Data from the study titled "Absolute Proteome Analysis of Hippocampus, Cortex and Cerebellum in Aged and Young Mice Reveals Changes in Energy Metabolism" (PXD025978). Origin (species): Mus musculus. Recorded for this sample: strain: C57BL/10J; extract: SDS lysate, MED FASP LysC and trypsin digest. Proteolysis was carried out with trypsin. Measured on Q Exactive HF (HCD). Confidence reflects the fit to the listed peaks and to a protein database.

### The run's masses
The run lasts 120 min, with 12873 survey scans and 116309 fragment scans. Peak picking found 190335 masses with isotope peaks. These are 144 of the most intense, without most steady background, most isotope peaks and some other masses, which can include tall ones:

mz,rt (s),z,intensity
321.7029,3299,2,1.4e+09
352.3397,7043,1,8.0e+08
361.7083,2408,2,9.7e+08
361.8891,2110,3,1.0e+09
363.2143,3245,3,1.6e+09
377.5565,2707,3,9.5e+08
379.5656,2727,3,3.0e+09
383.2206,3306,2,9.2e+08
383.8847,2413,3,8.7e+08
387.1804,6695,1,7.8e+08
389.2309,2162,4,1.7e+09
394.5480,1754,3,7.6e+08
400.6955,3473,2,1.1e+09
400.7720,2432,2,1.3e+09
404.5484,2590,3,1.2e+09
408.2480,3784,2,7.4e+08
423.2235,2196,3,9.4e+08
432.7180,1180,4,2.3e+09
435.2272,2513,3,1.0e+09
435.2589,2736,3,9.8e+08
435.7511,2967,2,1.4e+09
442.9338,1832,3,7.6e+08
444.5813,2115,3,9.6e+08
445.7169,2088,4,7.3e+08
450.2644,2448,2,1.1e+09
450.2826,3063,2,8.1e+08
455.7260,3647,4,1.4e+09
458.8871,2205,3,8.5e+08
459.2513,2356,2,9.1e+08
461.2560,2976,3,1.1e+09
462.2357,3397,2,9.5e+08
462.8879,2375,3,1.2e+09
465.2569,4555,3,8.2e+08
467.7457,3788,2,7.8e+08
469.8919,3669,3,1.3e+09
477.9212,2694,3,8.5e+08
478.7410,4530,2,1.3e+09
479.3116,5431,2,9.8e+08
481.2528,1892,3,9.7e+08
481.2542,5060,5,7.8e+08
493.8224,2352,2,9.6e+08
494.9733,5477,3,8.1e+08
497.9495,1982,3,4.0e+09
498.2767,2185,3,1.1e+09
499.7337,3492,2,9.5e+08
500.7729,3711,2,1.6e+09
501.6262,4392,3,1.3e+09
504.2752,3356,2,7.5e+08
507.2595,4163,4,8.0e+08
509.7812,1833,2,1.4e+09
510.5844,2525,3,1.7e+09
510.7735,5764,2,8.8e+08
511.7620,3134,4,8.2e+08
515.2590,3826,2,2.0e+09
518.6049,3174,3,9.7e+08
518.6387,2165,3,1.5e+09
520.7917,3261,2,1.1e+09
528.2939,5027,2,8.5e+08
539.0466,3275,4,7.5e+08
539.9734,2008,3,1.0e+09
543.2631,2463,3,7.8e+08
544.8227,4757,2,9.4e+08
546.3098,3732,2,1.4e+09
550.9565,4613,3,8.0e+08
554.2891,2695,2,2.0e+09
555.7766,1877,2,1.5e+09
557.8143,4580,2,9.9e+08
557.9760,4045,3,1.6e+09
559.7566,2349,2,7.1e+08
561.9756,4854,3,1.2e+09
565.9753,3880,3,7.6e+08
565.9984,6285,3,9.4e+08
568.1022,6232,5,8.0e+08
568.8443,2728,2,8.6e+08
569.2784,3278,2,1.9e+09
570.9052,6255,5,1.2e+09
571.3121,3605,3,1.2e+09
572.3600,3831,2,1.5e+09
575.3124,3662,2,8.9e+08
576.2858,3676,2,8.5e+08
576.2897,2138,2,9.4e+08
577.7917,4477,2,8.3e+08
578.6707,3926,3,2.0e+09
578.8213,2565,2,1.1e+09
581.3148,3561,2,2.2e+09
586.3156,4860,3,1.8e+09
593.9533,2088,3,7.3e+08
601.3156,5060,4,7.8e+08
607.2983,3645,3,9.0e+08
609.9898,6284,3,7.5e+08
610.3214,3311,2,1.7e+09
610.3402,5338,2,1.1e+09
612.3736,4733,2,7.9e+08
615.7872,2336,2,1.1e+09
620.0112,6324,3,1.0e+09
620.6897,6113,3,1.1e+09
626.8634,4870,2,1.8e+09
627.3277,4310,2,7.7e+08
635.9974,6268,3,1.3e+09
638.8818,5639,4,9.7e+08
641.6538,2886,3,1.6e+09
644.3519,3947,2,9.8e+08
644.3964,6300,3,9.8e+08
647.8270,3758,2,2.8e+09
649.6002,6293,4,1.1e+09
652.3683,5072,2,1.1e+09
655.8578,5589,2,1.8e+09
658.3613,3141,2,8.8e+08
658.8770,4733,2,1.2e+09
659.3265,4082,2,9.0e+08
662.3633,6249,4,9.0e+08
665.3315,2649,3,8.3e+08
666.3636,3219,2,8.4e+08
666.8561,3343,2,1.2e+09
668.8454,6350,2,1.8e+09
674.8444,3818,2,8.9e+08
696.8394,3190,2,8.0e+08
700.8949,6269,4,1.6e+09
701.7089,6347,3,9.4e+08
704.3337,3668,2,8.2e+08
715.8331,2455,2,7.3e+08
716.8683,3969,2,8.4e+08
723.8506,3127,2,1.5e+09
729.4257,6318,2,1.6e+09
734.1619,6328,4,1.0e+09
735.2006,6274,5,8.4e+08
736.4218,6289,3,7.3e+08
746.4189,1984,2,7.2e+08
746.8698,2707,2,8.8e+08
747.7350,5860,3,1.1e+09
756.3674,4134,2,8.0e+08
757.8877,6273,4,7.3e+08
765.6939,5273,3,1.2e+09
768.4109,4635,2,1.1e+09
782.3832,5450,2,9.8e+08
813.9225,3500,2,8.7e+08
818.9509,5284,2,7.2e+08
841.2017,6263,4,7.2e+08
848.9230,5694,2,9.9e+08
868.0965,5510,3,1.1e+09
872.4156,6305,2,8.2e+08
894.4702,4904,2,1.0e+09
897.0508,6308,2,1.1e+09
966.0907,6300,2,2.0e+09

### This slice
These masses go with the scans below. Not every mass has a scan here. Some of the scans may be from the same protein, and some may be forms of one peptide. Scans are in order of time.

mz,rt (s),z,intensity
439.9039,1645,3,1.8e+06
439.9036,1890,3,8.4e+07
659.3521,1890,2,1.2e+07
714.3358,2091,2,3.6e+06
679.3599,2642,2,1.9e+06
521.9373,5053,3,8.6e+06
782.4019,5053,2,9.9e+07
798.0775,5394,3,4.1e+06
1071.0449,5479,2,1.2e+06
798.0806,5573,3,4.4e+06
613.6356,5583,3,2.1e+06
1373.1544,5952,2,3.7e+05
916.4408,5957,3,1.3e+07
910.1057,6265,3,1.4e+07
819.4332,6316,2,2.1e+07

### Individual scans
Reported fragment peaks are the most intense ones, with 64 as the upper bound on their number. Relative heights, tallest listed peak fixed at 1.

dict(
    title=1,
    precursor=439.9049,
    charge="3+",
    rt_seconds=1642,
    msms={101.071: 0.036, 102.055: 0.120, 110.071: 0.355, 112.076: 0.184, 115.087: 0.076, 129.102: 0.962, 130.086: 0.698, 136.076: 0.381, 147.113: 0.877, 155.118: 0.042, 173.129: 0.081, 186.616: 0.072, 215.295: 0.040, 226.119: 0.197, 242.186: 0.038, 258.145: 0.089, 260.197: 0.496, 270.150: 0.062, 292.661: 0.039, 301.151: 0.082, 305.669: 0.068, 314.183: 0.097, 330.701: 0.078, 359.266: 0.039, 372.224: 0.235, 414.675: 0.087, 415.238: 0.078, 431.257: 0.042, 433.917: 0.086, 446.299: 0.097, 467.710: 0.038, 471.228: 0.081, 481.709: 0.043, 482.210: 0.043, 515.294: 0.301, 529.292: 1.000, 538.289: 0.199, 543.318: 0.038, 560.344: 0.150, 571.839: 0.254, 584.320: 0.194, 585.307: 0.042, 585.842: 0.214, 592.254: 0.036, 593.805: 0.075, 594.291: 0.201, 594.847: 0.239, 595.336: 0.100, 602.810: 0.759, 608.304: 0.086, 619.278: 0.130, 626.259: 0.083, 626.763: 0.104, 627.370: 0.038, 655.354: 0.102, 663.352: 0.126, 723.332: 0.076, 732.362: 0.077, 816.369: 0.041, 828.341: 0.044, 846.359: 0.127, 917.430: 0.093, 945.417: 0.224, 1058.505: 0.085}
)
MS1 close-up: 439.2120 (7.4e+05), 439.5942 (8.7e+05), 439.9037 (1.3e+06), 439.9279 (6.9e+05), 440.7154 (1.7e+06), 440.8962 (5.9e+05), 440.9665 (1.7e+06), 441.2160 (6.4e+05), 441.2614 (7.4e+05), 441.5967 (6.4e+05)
Best candidate: IERANACNSVIK [99%]
From: Sarcoplasmic/endoplasmic reticulum calcium ATPase 2 (Atp2a2, O55143)
What each peak is: 129.102 (y1-H2O); 147.113 (y1); 602.810 (y11 2+); 130.086 (y1-NH3); 260.197 (y2); 594.291 (y11-NH3 2+); 538.289 (y10 2+); 584.320 (b5); 560.344 (y5); 663.352 (y6); 102.055 (E immonium); 655.354 (b6); 446.299 (y4); 1058.505 (b10); 301.151 (NSV internal); 593.805 (y11-H2O 2+); 292.661 (b5 2+); 359.266 (y3); 543.318 (y5-NH3); 242.186 (y2-H2O)

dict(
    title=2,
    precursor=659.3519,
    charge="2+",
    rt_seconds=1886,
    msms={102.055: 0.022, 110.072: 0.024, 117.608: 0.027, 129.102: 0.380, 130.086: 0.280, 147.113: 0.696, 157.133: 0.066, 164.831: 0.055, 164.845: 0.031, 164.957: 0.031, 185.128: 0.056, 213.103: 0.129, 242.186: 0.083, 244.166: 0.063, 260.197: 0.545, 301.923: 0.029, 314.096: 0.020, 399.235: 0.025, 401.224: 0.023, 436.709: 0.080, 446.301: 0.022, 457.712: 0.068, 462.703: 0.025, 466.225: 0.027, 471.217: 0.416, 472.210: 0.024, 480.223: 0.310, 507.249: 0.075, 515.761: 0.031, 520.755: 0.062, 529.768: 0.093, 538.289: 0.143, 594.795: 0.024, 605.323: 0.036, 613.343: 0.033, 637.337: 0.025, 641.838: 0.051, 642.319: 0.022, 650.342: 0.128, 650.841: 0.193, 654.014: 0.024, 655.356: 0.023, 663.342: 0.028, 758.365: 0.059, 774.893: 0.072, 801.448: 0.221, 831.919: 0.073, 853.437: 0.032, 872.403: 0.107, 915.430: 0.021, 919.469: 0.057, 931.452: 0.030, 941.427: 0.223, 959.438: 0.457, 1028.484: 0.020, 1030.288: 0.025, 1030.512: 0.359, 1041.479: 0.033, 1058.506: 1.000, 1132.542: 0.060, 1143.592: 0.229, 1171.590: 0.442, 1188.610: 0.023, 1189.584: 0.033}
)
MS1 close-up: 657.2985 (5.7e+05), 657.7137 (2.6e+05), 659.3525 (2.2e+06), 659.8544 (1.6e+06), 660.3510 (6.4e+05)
The same neutral mass as scan 1, at another charge, but 4 min later. Recurring here: scan 1's b6, b10, y1, y2, y4 and y10 2+.
Best candidate: IERANACNSVIK [99%]
From: Sarcoplasmic/endoplasmic reticulum calcium ATPase 2 (Atp2a2, O55143)
What each peak is: 1058.506 (b10); 147.113 (y1); 260.197 (y2); 959.438 (b9); 1171.590 (b11); 471.217 (b9-H2O 2+); 129.102 (y1-H2O); 1030.512 (a10); 480.223 (b9 2+); 130.086 (y1-NH3); 1143.592 (a11); 941.427 (b9-H2O); 650.841 (parent-NH3 2+); 538.289 (y10 2+); 650.342 (parent-H2O 2+); 872.403 (b8); 242.186 (y2-H2O); 436.709 (b8 2+); 520.755 (b10-H2O 2+); 758.365 (b7); 919.469 (y9); 1041.479 (b10-NH3); 637.337 (b6-H2O); 399.235 (b3); 655.356 (b6); 446.301 (y4); 102.055 (E immonium)

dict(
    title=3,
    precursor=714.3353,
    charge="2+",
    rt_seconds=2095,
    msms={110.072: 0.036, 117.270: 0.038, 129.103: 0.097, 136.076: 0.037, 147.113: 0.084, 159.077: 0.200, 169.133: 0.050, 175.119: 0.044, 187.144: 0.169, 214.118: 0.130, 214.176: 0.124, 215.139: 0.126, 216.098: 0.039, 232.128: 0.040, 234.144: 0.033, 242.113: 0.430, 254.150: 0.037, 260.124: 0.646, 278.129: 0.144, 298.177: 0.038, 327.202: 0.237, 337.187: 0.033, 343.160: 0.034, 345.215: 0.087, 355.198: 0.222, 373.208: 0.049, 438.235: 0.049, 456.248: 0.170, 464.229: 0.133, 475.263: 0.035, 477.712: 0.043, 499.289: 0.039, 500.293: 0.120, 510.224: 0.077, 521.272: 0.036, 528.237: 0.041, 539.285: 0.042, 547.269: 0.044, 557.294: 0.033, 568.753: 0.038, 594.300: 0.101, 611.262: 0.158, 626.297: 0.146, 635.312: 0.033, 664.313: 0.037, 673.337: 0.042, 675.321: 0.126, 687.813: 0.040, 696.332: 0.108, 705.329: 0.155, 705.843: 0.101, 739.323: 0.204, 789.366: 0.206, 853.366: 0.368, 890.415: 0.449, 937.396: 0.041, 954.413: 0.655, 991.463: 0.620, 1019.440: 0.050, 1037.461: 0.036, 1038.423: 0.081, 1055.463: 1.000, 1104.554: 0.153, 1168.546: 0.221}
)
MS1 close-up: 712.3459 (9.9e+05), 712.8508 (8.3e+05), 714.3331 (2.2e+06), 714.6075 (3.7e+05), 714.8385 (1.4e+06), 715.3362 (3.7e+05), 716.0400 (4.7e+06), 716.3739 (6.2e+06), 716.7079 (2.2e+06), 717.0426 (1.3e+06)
Best candidate: TGTLTTNQM[+15.9949]SVCR [99%]
From: Sarcoplasmic/endoplasmic reticulum calcium ATPase 2 (Atp2a2, O55143) (or a close relative)
What each peak is: 1055.463 (y9); 954.413 (y8); 260.124 (b3); 991.463 (y9-CH4SO); 890.415 (y8-CH4SO); 242.113 (b3-H2O); 853.366 (y7); 355.198 (b4-H2O); 1168.546 (y10); 789.366 (y7-CH4SO); 739.323 (y6); 159.077 (b2); 456.248 (b5-H2O); 187.144 (TL-CO internal); 611.262 (y5); 705.329 (parent-H2O 2+); 1104.554 (y10-CH4SO); 626.297 (y11-H2O 2+); 278.129 (y2); 464.229 (y4); 215.139 (TL internal); 675.321 (y6-CH4SO); 345.215 (a4); 373.208 (b4); 175.119 (y1); 547.269 (y5-CH4SO); 477.712 (y8 2+); 528.237 (y9 2+); 937.396 (y8-NH3); 232.128 (a3); 216.098 (TN internal); 1037.461 (y9-H2O); 557.294 (b6-H2O)

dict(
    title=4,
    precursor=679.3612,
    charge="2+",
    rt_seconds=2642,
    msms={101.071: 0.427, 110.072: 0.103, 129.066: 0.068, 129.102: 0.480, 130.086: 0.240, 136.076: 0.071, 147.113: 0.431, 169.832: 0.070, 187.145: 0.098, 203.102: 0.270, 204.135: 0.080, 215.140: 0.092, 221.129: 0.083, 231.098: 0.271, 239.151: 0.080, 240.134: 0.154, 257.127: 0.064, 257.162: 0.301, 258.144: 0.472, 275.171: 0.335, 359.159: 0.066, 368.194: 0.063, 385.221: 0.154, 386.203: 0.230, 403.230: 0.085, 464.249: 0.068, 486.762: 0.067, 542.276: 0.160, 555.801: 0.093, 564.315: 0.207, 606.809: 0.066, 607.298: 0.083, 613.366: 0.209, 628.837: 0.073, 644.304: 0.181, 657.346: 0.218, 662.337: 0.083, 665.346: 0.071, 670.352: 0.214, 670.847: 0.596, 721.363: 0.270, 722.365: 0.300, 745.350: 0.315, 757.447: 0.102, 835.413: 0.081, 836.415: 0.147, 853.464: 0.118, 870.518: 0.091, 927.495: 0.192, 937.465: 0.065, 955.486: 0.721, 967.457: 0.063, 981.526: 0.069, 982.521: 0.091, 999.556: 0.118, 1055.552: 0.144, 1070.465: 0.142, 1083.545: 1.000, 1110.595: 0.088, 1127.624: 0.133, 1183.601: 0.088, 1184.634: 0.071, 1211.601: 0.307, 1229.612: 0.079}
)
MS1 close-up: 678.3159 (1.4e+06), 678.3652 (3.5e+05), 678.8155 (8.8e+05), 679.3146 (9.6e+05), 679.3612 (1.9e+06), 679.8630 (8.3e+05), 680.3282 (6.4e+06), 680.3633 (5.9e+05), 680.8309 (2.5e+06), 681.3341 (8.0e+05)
Best candidate: TEQERTPLQQK [99%]
From: Sarcoplasmic/endoplasmic reticulum calcium ATPase 2 (Atp2a2, O55143)
What each peak is: 1083.545 (b9); 955.486 (b8); 670.847 (parent-NH3 2+); 129.102 (y1-H2O); 258.144 (y2-NH3); 147.113 (y1); 101.071 (Q immonium); 275.171 (y2); 745.350 (b6); 1211.601 (b10); 257.162 (y2-H2O); 231.098 (b2); 203.102 (a2); 130.086 (y1-NH3); 386.203 (y3-NH3); 670.352 (parent-H2O 2+); 613.366 (y5); 564.315 (y9 2+); 927.495 (a8); 644.304 (b5); 542.276 (b9 2+); 385.221 (y3-H2O); 1055.552 (a9); 1127.624 (y9); 999.556 (y8); 555.801 (y9-NH3 2+); 870.518 (y7); 1183.601 (a10); 1110.595 (y9-NH3); 403.230 (y3); 628.837 (y10 2+); 359.159 (b3); 257.127 (QQ internal)

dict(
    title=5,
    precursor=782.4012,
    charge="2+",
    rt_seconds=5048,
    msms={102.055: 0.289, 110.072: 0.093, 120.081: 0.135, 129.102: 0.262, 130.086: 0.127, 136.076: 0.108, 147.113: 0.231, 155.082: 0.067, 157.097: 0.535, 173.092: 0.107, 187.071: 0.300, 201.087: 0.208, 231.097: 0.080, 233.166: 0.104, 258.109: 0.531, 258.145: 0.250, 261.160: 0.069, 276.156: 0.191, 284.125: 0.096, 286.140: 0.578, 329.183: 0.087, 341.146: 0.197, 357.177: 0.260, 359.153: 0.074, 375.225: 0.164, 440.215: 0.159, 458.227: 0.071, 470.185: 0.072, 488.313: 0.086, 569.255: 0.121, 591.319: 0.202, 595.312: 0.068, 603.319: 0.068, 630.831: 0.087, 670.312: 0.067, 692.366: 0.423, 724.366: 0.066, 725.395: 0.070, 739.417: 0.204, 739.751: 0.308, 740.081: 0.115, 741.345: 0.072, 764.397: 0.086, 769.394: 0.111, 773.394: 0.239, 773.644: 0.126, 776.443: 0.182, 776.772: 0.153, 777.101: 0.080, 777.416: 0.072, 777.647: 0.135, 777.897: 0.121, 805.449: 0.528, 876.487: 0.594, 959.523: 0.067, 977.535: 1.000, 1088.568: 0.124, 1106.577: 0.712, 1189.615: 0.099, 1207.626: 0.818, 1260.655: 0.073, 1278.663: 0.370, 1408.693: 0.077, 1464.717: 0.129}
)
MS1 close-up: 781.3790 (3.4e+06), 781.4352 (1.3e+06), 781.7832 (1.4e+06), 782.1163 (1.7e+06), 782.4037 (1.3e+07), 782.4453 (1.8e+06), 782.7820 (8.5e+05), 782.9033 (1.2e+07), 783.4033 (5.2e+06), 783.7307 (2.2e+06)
Best candidate: VGEATETALTCLVEK [99%]
From: Sarcoplasmic/endoplasmic reticulum calcium ATPase 2 (Atp2a2, O55143) (or a close relative)
What each peak is: 977.535 (y9); 1207.626 (y11); 1106.577 (y10); 876.487 (y8); 286.140 (b3); 157.097 (b2); 258.109 (GEA internal); 805.449 (y7); 692.366 (y6); 1278.663 (y12); 187.071 (GE internal); 102.055 (E immonium); 129.102 (a2); 357.177 (b4); 258.145 (a3); 773.394 (parent-H2O 2+); 147.113 (y1); 201.087 (EA internal); 591.319 (y5); 276.156 (y2); 375.225 (y3); 440.215 (b5-H2O); 1464.717 (y14); 130.086 (y1-NH3); 1088.568 (y10-H2O); 569.255 (b6-H2O); 173.092 (AT internal); 1189.615 (y11-H2O); 329.183 (a4); 630.831 (y12-H2O 2+); 488.313 (y4); 231.097 (TE internal); 1260.655 (y12-H2O); 741.345 (b8-H2O); 458.227 (b5); 595.312 (y11-H2O 2+); 959.523 (y9-H2O); 155.082 (AT-H2O internal)

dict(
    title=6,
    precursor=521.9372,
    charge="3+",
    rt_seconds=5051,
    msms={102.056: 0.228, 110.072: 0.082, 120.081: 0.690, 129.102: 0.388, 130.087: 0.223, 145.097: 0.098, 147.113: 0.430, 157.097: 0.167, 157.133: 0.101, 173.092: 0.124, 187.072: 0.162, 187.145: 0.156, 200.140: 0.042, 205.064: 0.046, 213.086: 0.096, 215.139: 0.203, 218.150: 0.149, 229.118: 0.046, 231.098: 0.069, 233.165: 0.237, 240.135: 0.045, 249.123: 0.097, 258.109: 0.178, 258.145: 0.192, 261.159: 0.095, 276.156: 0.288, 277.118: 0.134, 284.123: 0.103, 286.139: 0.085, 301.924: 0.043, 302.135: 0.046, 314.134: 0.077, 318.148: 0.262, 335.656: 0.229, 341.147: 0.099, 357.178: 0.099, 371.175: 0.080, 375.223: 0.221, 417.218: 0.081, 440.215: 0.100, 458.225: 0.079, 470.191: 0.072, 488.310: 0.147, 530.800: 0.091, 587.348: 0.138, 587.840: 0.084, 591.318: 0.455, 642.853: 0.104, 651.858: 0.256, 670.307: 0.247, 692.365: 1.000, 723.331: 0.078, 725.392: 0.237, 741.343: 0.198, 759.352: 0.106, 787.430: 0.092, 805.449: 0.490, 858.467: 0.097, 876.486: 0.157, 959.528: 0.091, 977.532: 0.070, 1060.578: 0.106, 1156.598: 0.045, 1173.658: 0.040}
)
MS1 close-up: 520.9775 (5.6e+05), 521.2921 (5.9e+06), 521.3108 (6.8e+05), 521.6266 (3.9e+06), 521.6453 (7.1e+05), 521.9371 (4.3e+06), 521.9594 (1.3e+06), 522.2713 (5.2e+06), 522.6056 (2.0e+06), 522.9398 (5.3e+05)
Same neutral mass as scan 5, at another charge and at about the same time. Shared peaks include that scan's y2, y3, y4, y5, y6, y7, y8 and y9.
Best candidate: VGEATETALTCLVEK [99%]
From: Sarcoplasmic/endoplasmic reticulum calcium ATPase 2 (Atp2a2, O55143) (or a close relative)
What each peak is: 692.365 (y6); 805.449 (y7); 591.318 (y5); 147.113 (y1); 129.102 (a2); 276.156 (y2); 318.148 (LTC internal); 670.307 (b7-H2O); 102.056 (E immonium); 130.087 (y1-NH3); 375.223 (y3); 215.139 (LT internal); 741.343 (b8-H2O); 258.145 (a3); 258.109 (GEA internal); 157.097 (b2); 187.072 (GE internal); 876.486 (y8); 187.145 (LT-CO internal); 488.310 (y4); 173.092 (AT internal); 759.352 (b8); 284.123 (EAT-H2O internal); 440.215 (b5-H2O); 357.178 (b4); 145.097 (AT-CO internal); 213.086 (TE-H2O internal); 959.528 (y9-H2O); 286.139 (b3); 417.218 (TCLV internal); 458.225 (b5); 977.532 (y9); 231.098 (TE internal); 229.118 (VE internal); 205.064 (TC internal); 302.135 (EAT internal)

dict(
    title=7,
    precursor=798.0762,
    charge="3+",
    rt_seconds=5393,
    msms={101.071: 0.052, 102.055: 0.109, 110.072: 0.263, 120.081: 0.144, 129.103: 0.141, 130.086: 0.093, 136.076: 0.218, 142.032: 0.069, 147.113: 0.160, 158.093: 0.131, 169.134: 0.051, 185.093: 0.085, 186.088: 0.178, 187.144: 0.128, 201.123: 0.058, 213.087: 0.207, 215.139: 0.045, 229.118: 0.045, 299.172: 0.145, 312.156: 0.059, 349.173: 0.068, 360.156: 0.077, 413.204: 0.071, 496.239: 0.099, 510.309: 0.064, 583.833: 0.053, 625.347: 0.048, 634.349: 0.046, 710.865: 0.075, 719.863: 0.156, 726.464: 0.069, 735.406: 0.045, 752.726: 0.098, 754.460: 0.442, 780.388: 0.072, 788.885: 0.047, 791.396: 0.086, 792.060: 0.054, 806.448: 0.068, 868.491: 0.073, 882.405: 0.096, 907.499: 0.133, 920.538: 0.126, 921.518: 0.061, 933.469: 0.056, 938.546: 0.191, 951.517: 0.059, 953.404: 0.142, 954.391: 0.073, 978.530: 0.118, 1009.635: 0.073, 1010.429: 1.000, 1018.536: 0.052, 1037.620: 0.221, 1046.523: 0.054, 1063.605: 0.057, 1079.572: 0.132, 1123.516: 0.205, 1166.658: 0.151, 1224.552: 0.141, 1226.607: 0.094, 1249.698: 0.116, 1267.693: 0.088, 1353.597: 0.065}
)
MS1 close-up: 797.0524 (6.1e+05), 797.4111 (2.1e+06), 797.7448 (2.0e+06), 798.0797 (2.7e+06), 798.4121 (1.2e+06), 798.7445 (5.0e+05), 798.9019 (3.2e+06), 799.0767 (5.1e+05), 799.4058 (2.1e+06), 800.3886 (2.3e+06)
Best candidate: NAIVRSLPSVETLGCTSVICSDK [90%]
From: Sarcoplasmic/endoplasmic reticulum calcium ATPase 2 (Atp2a2, O55143) (or a close relative)
What each peak is: 754.460 (b7); 1037.620 (b10); 938.546 (b9); 186.088 (b2); 147.113 (y1); 1166.658 (b11); 299.172 (b3); 129.103 (y1-H2O); 158.093 (a2); 920.538 (b9-H2O); 1249.698 (b12-H2O); 102.055 (E immonium); 130.086 (y1-NH3); 1267.693 (b12); 413.204 (PSVE internal); 726.464 (a7); 349.173 (y3); 510.309 (b10-H2O 2+); 921.518 (b9-NH3); 583.833 (b11 2+); 625.347 (b12-H2O 2+)
Probable second peptide in the scan: SAPDFTATAVVDGAFK, 2+, precursor 798.90. Ions: 735.406 (y7); 806.448 (y8); 978.530 (y10); 1079.572 (y11)

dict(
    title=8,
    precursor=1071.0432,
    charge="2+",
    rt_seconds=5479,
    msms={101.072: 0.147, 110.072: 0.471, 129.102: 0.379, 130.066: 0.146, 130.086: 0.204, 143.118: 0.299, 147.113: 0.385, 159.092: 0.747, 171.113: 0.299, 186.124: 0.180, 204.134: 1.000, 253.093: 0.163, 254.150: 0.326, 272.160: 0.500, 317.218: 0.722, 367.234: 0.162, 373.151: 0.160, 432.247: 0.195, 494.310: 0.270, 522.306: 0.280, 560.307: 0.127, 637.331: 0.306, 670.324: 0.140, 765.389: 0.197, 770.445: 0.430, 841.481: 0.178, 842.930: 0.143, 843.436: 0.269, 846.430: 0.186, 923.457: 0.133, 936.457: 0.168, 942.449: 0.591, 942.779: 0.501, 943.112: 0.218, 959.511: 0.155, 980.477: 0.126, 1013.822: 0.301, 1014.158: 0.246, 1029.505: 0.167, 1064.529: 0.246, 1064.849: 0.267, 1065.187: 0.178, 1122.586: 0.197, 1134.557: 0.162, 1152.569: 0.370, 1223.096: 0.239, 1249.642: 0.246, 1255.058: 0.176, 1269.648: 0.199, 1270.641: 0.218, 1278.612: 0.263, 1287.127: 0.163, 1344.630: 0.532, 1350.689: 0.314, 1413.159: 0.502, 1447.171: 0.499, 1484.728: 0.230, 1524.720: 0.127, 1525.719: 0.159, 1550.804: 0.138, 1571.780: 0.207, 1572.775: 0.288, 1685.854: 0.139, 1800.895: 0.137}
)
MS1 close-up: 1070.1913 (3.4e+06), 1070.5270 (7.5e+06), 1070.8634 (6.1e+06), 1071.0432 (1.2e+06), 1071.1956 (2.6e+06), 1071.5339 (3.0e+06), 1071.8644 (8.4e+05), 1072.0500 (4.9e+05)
Best candidate: SLNEFSITGSTYAPIGEVQK [85%]
From: Sarcoplasmic/endoplasmic reticulum calcium ATPase 2 (Atp2a2, O55143)
What each peak is: 770.445 (y7); 147.113 (y1); 129.102 (y1-H2O); 1350.689 (y13); 1249.642 (y12); 130.086 (y1-NH3); 841.481 (y8); 101.072 (Q immonium); 1550.804 (y15); 560.307 (y5)

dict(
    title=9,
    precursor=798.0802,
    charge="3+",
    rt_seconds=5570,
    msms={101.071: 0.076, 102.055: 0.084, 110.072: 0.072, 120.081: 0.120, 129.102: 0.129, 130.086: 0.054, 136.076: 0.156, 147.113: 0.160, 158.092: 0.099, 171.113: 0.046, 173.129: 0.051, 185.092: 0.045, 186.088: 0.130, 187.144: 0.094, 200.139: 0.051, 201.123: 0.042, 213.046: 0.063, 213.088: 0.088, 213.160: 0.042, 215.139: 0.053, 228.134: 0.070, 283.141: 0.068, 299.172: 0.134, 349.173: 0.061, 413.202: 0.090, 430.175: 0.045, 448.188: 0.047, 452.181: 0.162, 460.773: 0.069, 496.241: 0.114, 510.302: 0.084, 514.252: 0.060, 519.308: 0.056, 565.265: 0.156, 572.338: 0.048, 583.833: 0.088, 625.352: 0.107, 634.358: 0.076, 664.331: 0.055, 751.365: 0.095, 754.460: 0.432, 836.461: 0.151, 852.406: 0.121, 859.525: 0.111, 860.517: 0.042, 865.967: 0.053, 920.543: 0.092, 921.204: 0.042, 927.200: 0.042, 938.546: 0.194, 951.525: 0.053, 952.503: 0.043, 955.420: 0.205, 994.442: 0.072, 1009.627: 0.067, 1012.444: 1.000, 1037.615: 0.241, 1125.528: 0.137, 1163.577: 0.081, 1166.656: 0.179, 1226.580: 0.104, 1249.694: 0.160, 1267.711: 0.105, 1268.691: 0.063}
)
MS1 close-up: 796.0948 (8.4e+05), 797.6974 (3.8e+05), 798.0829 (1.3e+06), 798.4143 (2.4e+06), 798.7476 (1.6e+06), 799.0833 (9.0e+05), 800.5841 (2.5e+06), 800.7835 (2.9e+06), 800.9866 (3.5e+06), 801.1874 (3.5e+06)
The same precursor as scan 7, but 3 min later. The peaks in common include that scan's b7, b9, b10, b11, b11 2+, b12, y1 and y3.
Best candidate: NAIVRSLPSVETLGCTSVICSDK [99%]
From: Sarcoplasmic/endoplasmic reticulum calcium ATPase 2 (Atp2a2, O55143) (or a close relative)
What each peak is: 1012.444 (y10); 754.460 (b7); 1037.615 (b10); 955.420 (y9); 938.546 (b9); 1166.656 (b11); 452.181 (y4); 1249.694 (b12-H2O); 147.113 (y1); 565.265 (y5); 1125.528 (y11); 299.172 (b3); 186.088 (b2); 129.102 (y1-H2O); 852.406 (y8); 625.352 (b12-H2O 2+); 1267.711 (b12); 1226.580 (y12); 158.092 (a2); 751.365 (y7); 187.144 (TL-CO internal); 920.543 (b9-H2O); 413.202 (PSVE internal); 583.833 (b11 2+); 102.055 (E immonium); 510.302 (b10-H2O 2+); 634.358 (b12 2+); 994.442 (y10-H2O); 460.773 (b9-H2O 2+); 283.141 (y5 2+); 349.173 (y3); 514.252 (PSVET internal); 519.308 (b10 2+); 664.331 (y6); 130.086 (y1-NH3); 215.139 (TL internal); 173.129 (SL-CO internal); 171.113 (LG internal); 185.092 (PS internal); 213.160 (IV internal); 201.123 (SL internal)

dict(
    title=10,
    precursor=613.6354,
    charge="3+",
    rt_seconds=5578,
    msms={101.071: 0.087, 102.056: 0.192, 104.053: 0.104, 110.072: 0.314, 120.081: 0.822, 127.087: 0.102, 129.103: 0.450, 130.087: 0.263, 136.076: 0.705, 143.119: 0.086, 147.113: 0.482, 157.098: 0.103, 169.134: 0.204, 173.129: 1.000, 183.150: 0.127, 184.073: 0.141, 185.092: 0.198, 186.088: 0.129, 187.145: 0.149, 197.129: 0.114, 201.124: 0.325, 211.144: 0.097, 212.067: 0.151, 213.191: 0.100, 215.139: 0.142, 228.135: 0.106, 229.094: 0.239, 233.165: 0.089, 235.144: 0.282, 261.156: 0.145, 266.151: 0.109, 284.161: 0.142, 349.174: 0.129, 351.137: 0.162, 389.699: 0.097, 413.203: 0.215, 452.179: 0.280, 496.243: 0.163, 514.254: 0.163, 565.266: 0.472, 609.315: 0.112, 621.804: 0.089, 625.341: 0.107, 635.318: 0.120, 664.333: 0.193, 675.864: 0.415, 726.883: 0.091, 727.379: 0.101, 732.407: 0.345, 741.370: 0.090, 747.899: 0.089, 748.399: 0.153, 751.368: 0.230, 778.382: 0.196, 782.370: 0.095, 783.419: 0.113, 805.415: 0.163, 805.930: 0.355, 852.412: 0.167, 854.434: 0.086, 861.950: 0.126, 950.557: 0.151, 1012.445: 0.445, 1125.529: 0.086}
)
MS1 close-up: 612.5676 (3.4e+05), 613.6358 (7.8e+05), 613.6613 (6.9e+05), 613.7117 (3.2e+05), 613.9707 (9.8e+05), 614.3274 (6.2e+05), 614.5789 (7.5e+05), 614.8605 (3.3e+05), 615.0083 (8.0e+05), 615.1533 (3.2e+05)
Compared with scan 9, this peptide measures about 553.33 Da lighter. Shared peaks include that scan's y3, y4, y5, y6, y7, y8, y10 and y11. Shifted by that mass: scan 9's b7 to 201.124 (b2 here).
Best candidate: SLPSVETLGCTSVICSDK [95%]
From: Sarcoplasmic/endoplasmic reticulum calcium ATPase 2 (Atp2a2, O55143) (or a close relative)
What each peak is: 173.129 (a2); 147.113 (y1); 565.266 (y5); 129.103 (y1-H2O); 1012.445 (y10); 201.124 (b2); 452.179 (y4); 130.087 (y1-NH3); 751.368 (y7); 413.203 (PSVE internal); 664.333 (y6); 102.056 (E immonium); 852.412 (y8); 514.254 (PSVET internal); 284.161 (PSV internal); 349.174 (y3); 266.151 (PSV-H2O internal); 1125.529 (y11)

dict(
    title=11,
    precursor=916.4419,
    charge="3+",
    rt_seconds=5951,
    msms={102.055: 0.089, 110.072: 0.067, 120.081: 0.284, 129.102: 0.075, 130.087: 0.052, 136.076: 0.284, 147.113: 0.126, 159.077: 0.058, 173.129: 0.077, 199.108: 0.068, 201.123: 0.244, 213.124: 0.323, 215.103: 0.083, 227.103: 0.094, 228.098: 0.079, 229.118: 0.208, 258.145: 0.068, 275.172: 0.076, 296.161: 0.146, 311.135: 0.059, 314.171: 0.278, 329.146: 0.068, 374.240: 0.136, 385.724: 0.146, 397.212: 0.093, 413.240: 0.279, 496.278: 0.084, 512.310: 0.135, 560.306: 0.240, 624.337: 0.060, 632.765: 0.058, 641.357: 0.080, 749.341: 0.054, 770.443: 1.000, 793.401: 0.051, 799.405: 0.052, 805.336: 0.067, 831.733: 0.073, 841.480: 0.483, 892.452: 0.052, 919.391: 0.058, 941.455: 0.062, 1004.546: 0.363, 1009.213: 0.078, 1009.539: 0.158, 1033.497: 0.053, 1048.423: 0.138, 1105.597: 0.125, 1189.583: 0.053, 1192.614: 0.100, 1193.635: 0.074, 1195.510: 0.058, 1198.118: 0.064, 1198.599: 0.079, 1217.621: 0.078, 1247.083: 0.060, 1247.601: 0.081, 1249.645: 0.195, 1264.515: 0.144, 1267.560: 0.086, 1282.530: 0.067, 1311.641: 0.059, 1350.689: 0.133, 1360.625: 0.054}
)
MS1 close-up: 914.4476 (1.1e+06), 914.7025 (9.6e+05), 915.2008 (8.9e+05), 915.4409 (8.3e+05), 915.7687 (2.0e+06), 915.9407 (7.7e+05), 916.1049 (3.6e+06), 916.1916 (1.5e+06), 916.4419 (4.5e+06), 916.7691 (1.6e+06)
Best candidate: VEGDTCSLNEFSITGSTYAPIGEVQK selected as M+2 [99%]
From: Sarcoplasmic/endoplasmic reticulum calcium ATPase 2 (Atp2a2, O55143)
What each peak is: 770.443 (y7); 841.480 (y8); 1004.546 (y9); 120.081 (F immonium); 136.076 (Y immonium); 201.123 (a2); 560.306 (y5); 229.118 (b2); 1249.645 (y12); 385.724 (y7 2+); 1264.515 (b12-H2O); 1048.423 (b10); 374.240 (y3); 1350.689 (y13); 147.113 (y1); 1105.597 (y10); 1192.614 (y11); 397.212 (PIGE internal); 102.055 (E immonium); 496.278 (PIGEV internal); 275.172 (y2); 129.102 (y1-H2O); 258.145 (a3); 1282.530 (b12); 805.336 (b8); 624.337 (PIGEVQ internal); 1195.510 (b11); 919.391 (b9); 159.077 (TG internal); 130.087 (y1-NH3)

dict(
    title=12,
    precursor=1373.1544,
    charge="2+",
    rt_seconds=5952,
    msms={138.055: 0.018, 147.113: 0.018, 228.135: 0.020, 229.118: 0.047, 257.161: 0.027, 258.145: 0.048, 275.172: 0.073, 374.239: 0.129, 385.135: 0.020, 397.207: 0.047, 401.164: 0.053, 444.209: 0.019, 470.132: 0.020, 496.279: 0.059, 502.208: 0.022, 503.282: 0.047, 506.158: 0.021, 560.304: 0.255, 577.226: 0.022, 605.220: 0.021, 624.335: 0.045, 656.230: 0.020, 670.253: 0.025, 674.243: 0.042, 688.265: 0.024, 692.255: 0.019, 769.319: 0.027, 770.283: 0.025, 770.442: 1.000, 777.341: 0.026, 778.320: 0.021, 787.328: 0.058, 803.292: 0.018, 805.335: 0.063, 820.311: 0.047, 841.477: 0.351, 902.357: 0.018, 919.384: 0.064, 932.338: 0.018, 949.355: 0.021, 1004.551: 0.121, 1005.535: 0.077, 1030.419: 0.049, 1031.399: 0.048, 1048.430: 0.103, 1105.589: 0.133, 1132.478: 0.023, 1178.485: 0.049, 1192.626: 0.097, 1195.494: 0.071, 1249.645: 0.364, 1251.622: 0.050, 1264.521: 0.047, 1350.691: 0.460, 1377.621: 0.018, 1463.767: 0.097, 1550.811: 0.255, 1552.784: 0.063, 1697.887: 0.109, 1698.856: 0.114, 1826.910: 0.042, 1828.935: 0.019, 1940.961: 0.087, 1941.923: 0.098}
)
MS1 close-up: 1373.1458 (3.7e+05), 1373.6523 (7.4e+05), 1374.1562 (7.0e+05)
Relative to scan 8, this peptide measures about 604.22 Da heavier. Shared peaks include that scan's y1, y5, y7, y8, y12, y13 and y15.
Best candidate: VEGDTCSLNEFSITGSTYAPIGEVQK [99%]
From: Sarcoplasmic/endoplasmic reticulum calcium ATPase 2 (Atp2a2, O55143)
What each peak is: 770.442 (y7); 1350.691 (y13); 1249.645 (y12); 841.477 (y8); 560.304 (y5); 1550.811 (y15); 1105.589 (y10); 374.239 (y3); 1004.551 (y9); 1697.887 (y16); 1048.430 (b10); 1463.767 (y14); 1192.626 (y11); 1940.961 (y18); 275.172 (y2); 1195.494 (b11); 919.384 (b9); 805.335 (b8); 496.279 (PIGEV internal); 787.328 (b8-H2O); 401.164 (b4); 1030.419 (b10-H2O); 1031.399 (b10-NH3); 258.145 (a3); 397.207 (PIGE internal); 1264.521 (b12-H2O); 503.282 (y4); 229.118 (b2); 624.335 (PIGEVQ internal); 1826.910 (y17); 674.243 (b7-H2O); 257.161 (y2-H2O); 777.341 (a8); 502.208 (b5); 577.226 (a6); 605.220 (b6); 228.135 (LN internal); 444.209 (SLNE internal); 692.255 (b7); 147.113 (y1); 902.357 (b9-NH3)

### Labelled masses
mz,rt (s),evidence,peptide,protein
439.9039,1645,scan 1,IERANACNSVIK,Atp2a2
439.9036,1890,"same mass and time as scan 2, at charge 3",IERANACNSVIK,Atp2a2
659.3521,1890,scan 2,IERANACNSVIK,Atp2a2
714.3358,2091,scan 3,TGTLTTNQM[+15.9949]SVCR,Atp2a2 (or a close relative)
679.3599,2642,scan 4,TEQERTPLQQK,Atp2a2
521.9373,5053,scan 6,VGEATETALTCLVEK,Atp2a2 (or a close relative)
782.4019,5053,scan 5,VGEATETALTCLVEK,Atp2a2 (or a close relative)
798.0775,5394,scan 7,NAIVRSLPSVETLGCTSVICSDK,Atp2a2 (or a close relative)
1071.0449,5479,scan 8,SLNEFSITGSTYAPIGEVQK,Atp2a2
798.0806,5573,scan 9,NAIVRSLPSVETLGCTSVICSDK,Atp2a2 (or a close relative)
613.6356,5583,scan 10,SLPSVETLGCTSVICSDK,Atp2a2 (or a close relative)
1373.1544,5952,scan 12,VEGDTCSLNEFSITGSTYAPIGEVQK,Atp2a2
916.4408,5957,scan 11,VEGDTCSLNEFSITGSTYAPIGEVQK selected as M+2,Atp2a2
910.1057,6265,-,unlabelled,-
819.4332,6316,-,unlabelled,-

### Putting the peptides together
- Scans 1, 2, 3, 4, 5, 6, 7, 8, 9, 10, 11 and 12: 8 peptides of Sarcoplasmic/endoplasmic reticulum calcium ATPase 2 (Atp2a2, O55143). These scans cover residues 242-252, 330-365, 372-397, 437-451 and 465-476 of its 1044 residues. 4 of the peptides could also come from a close relative.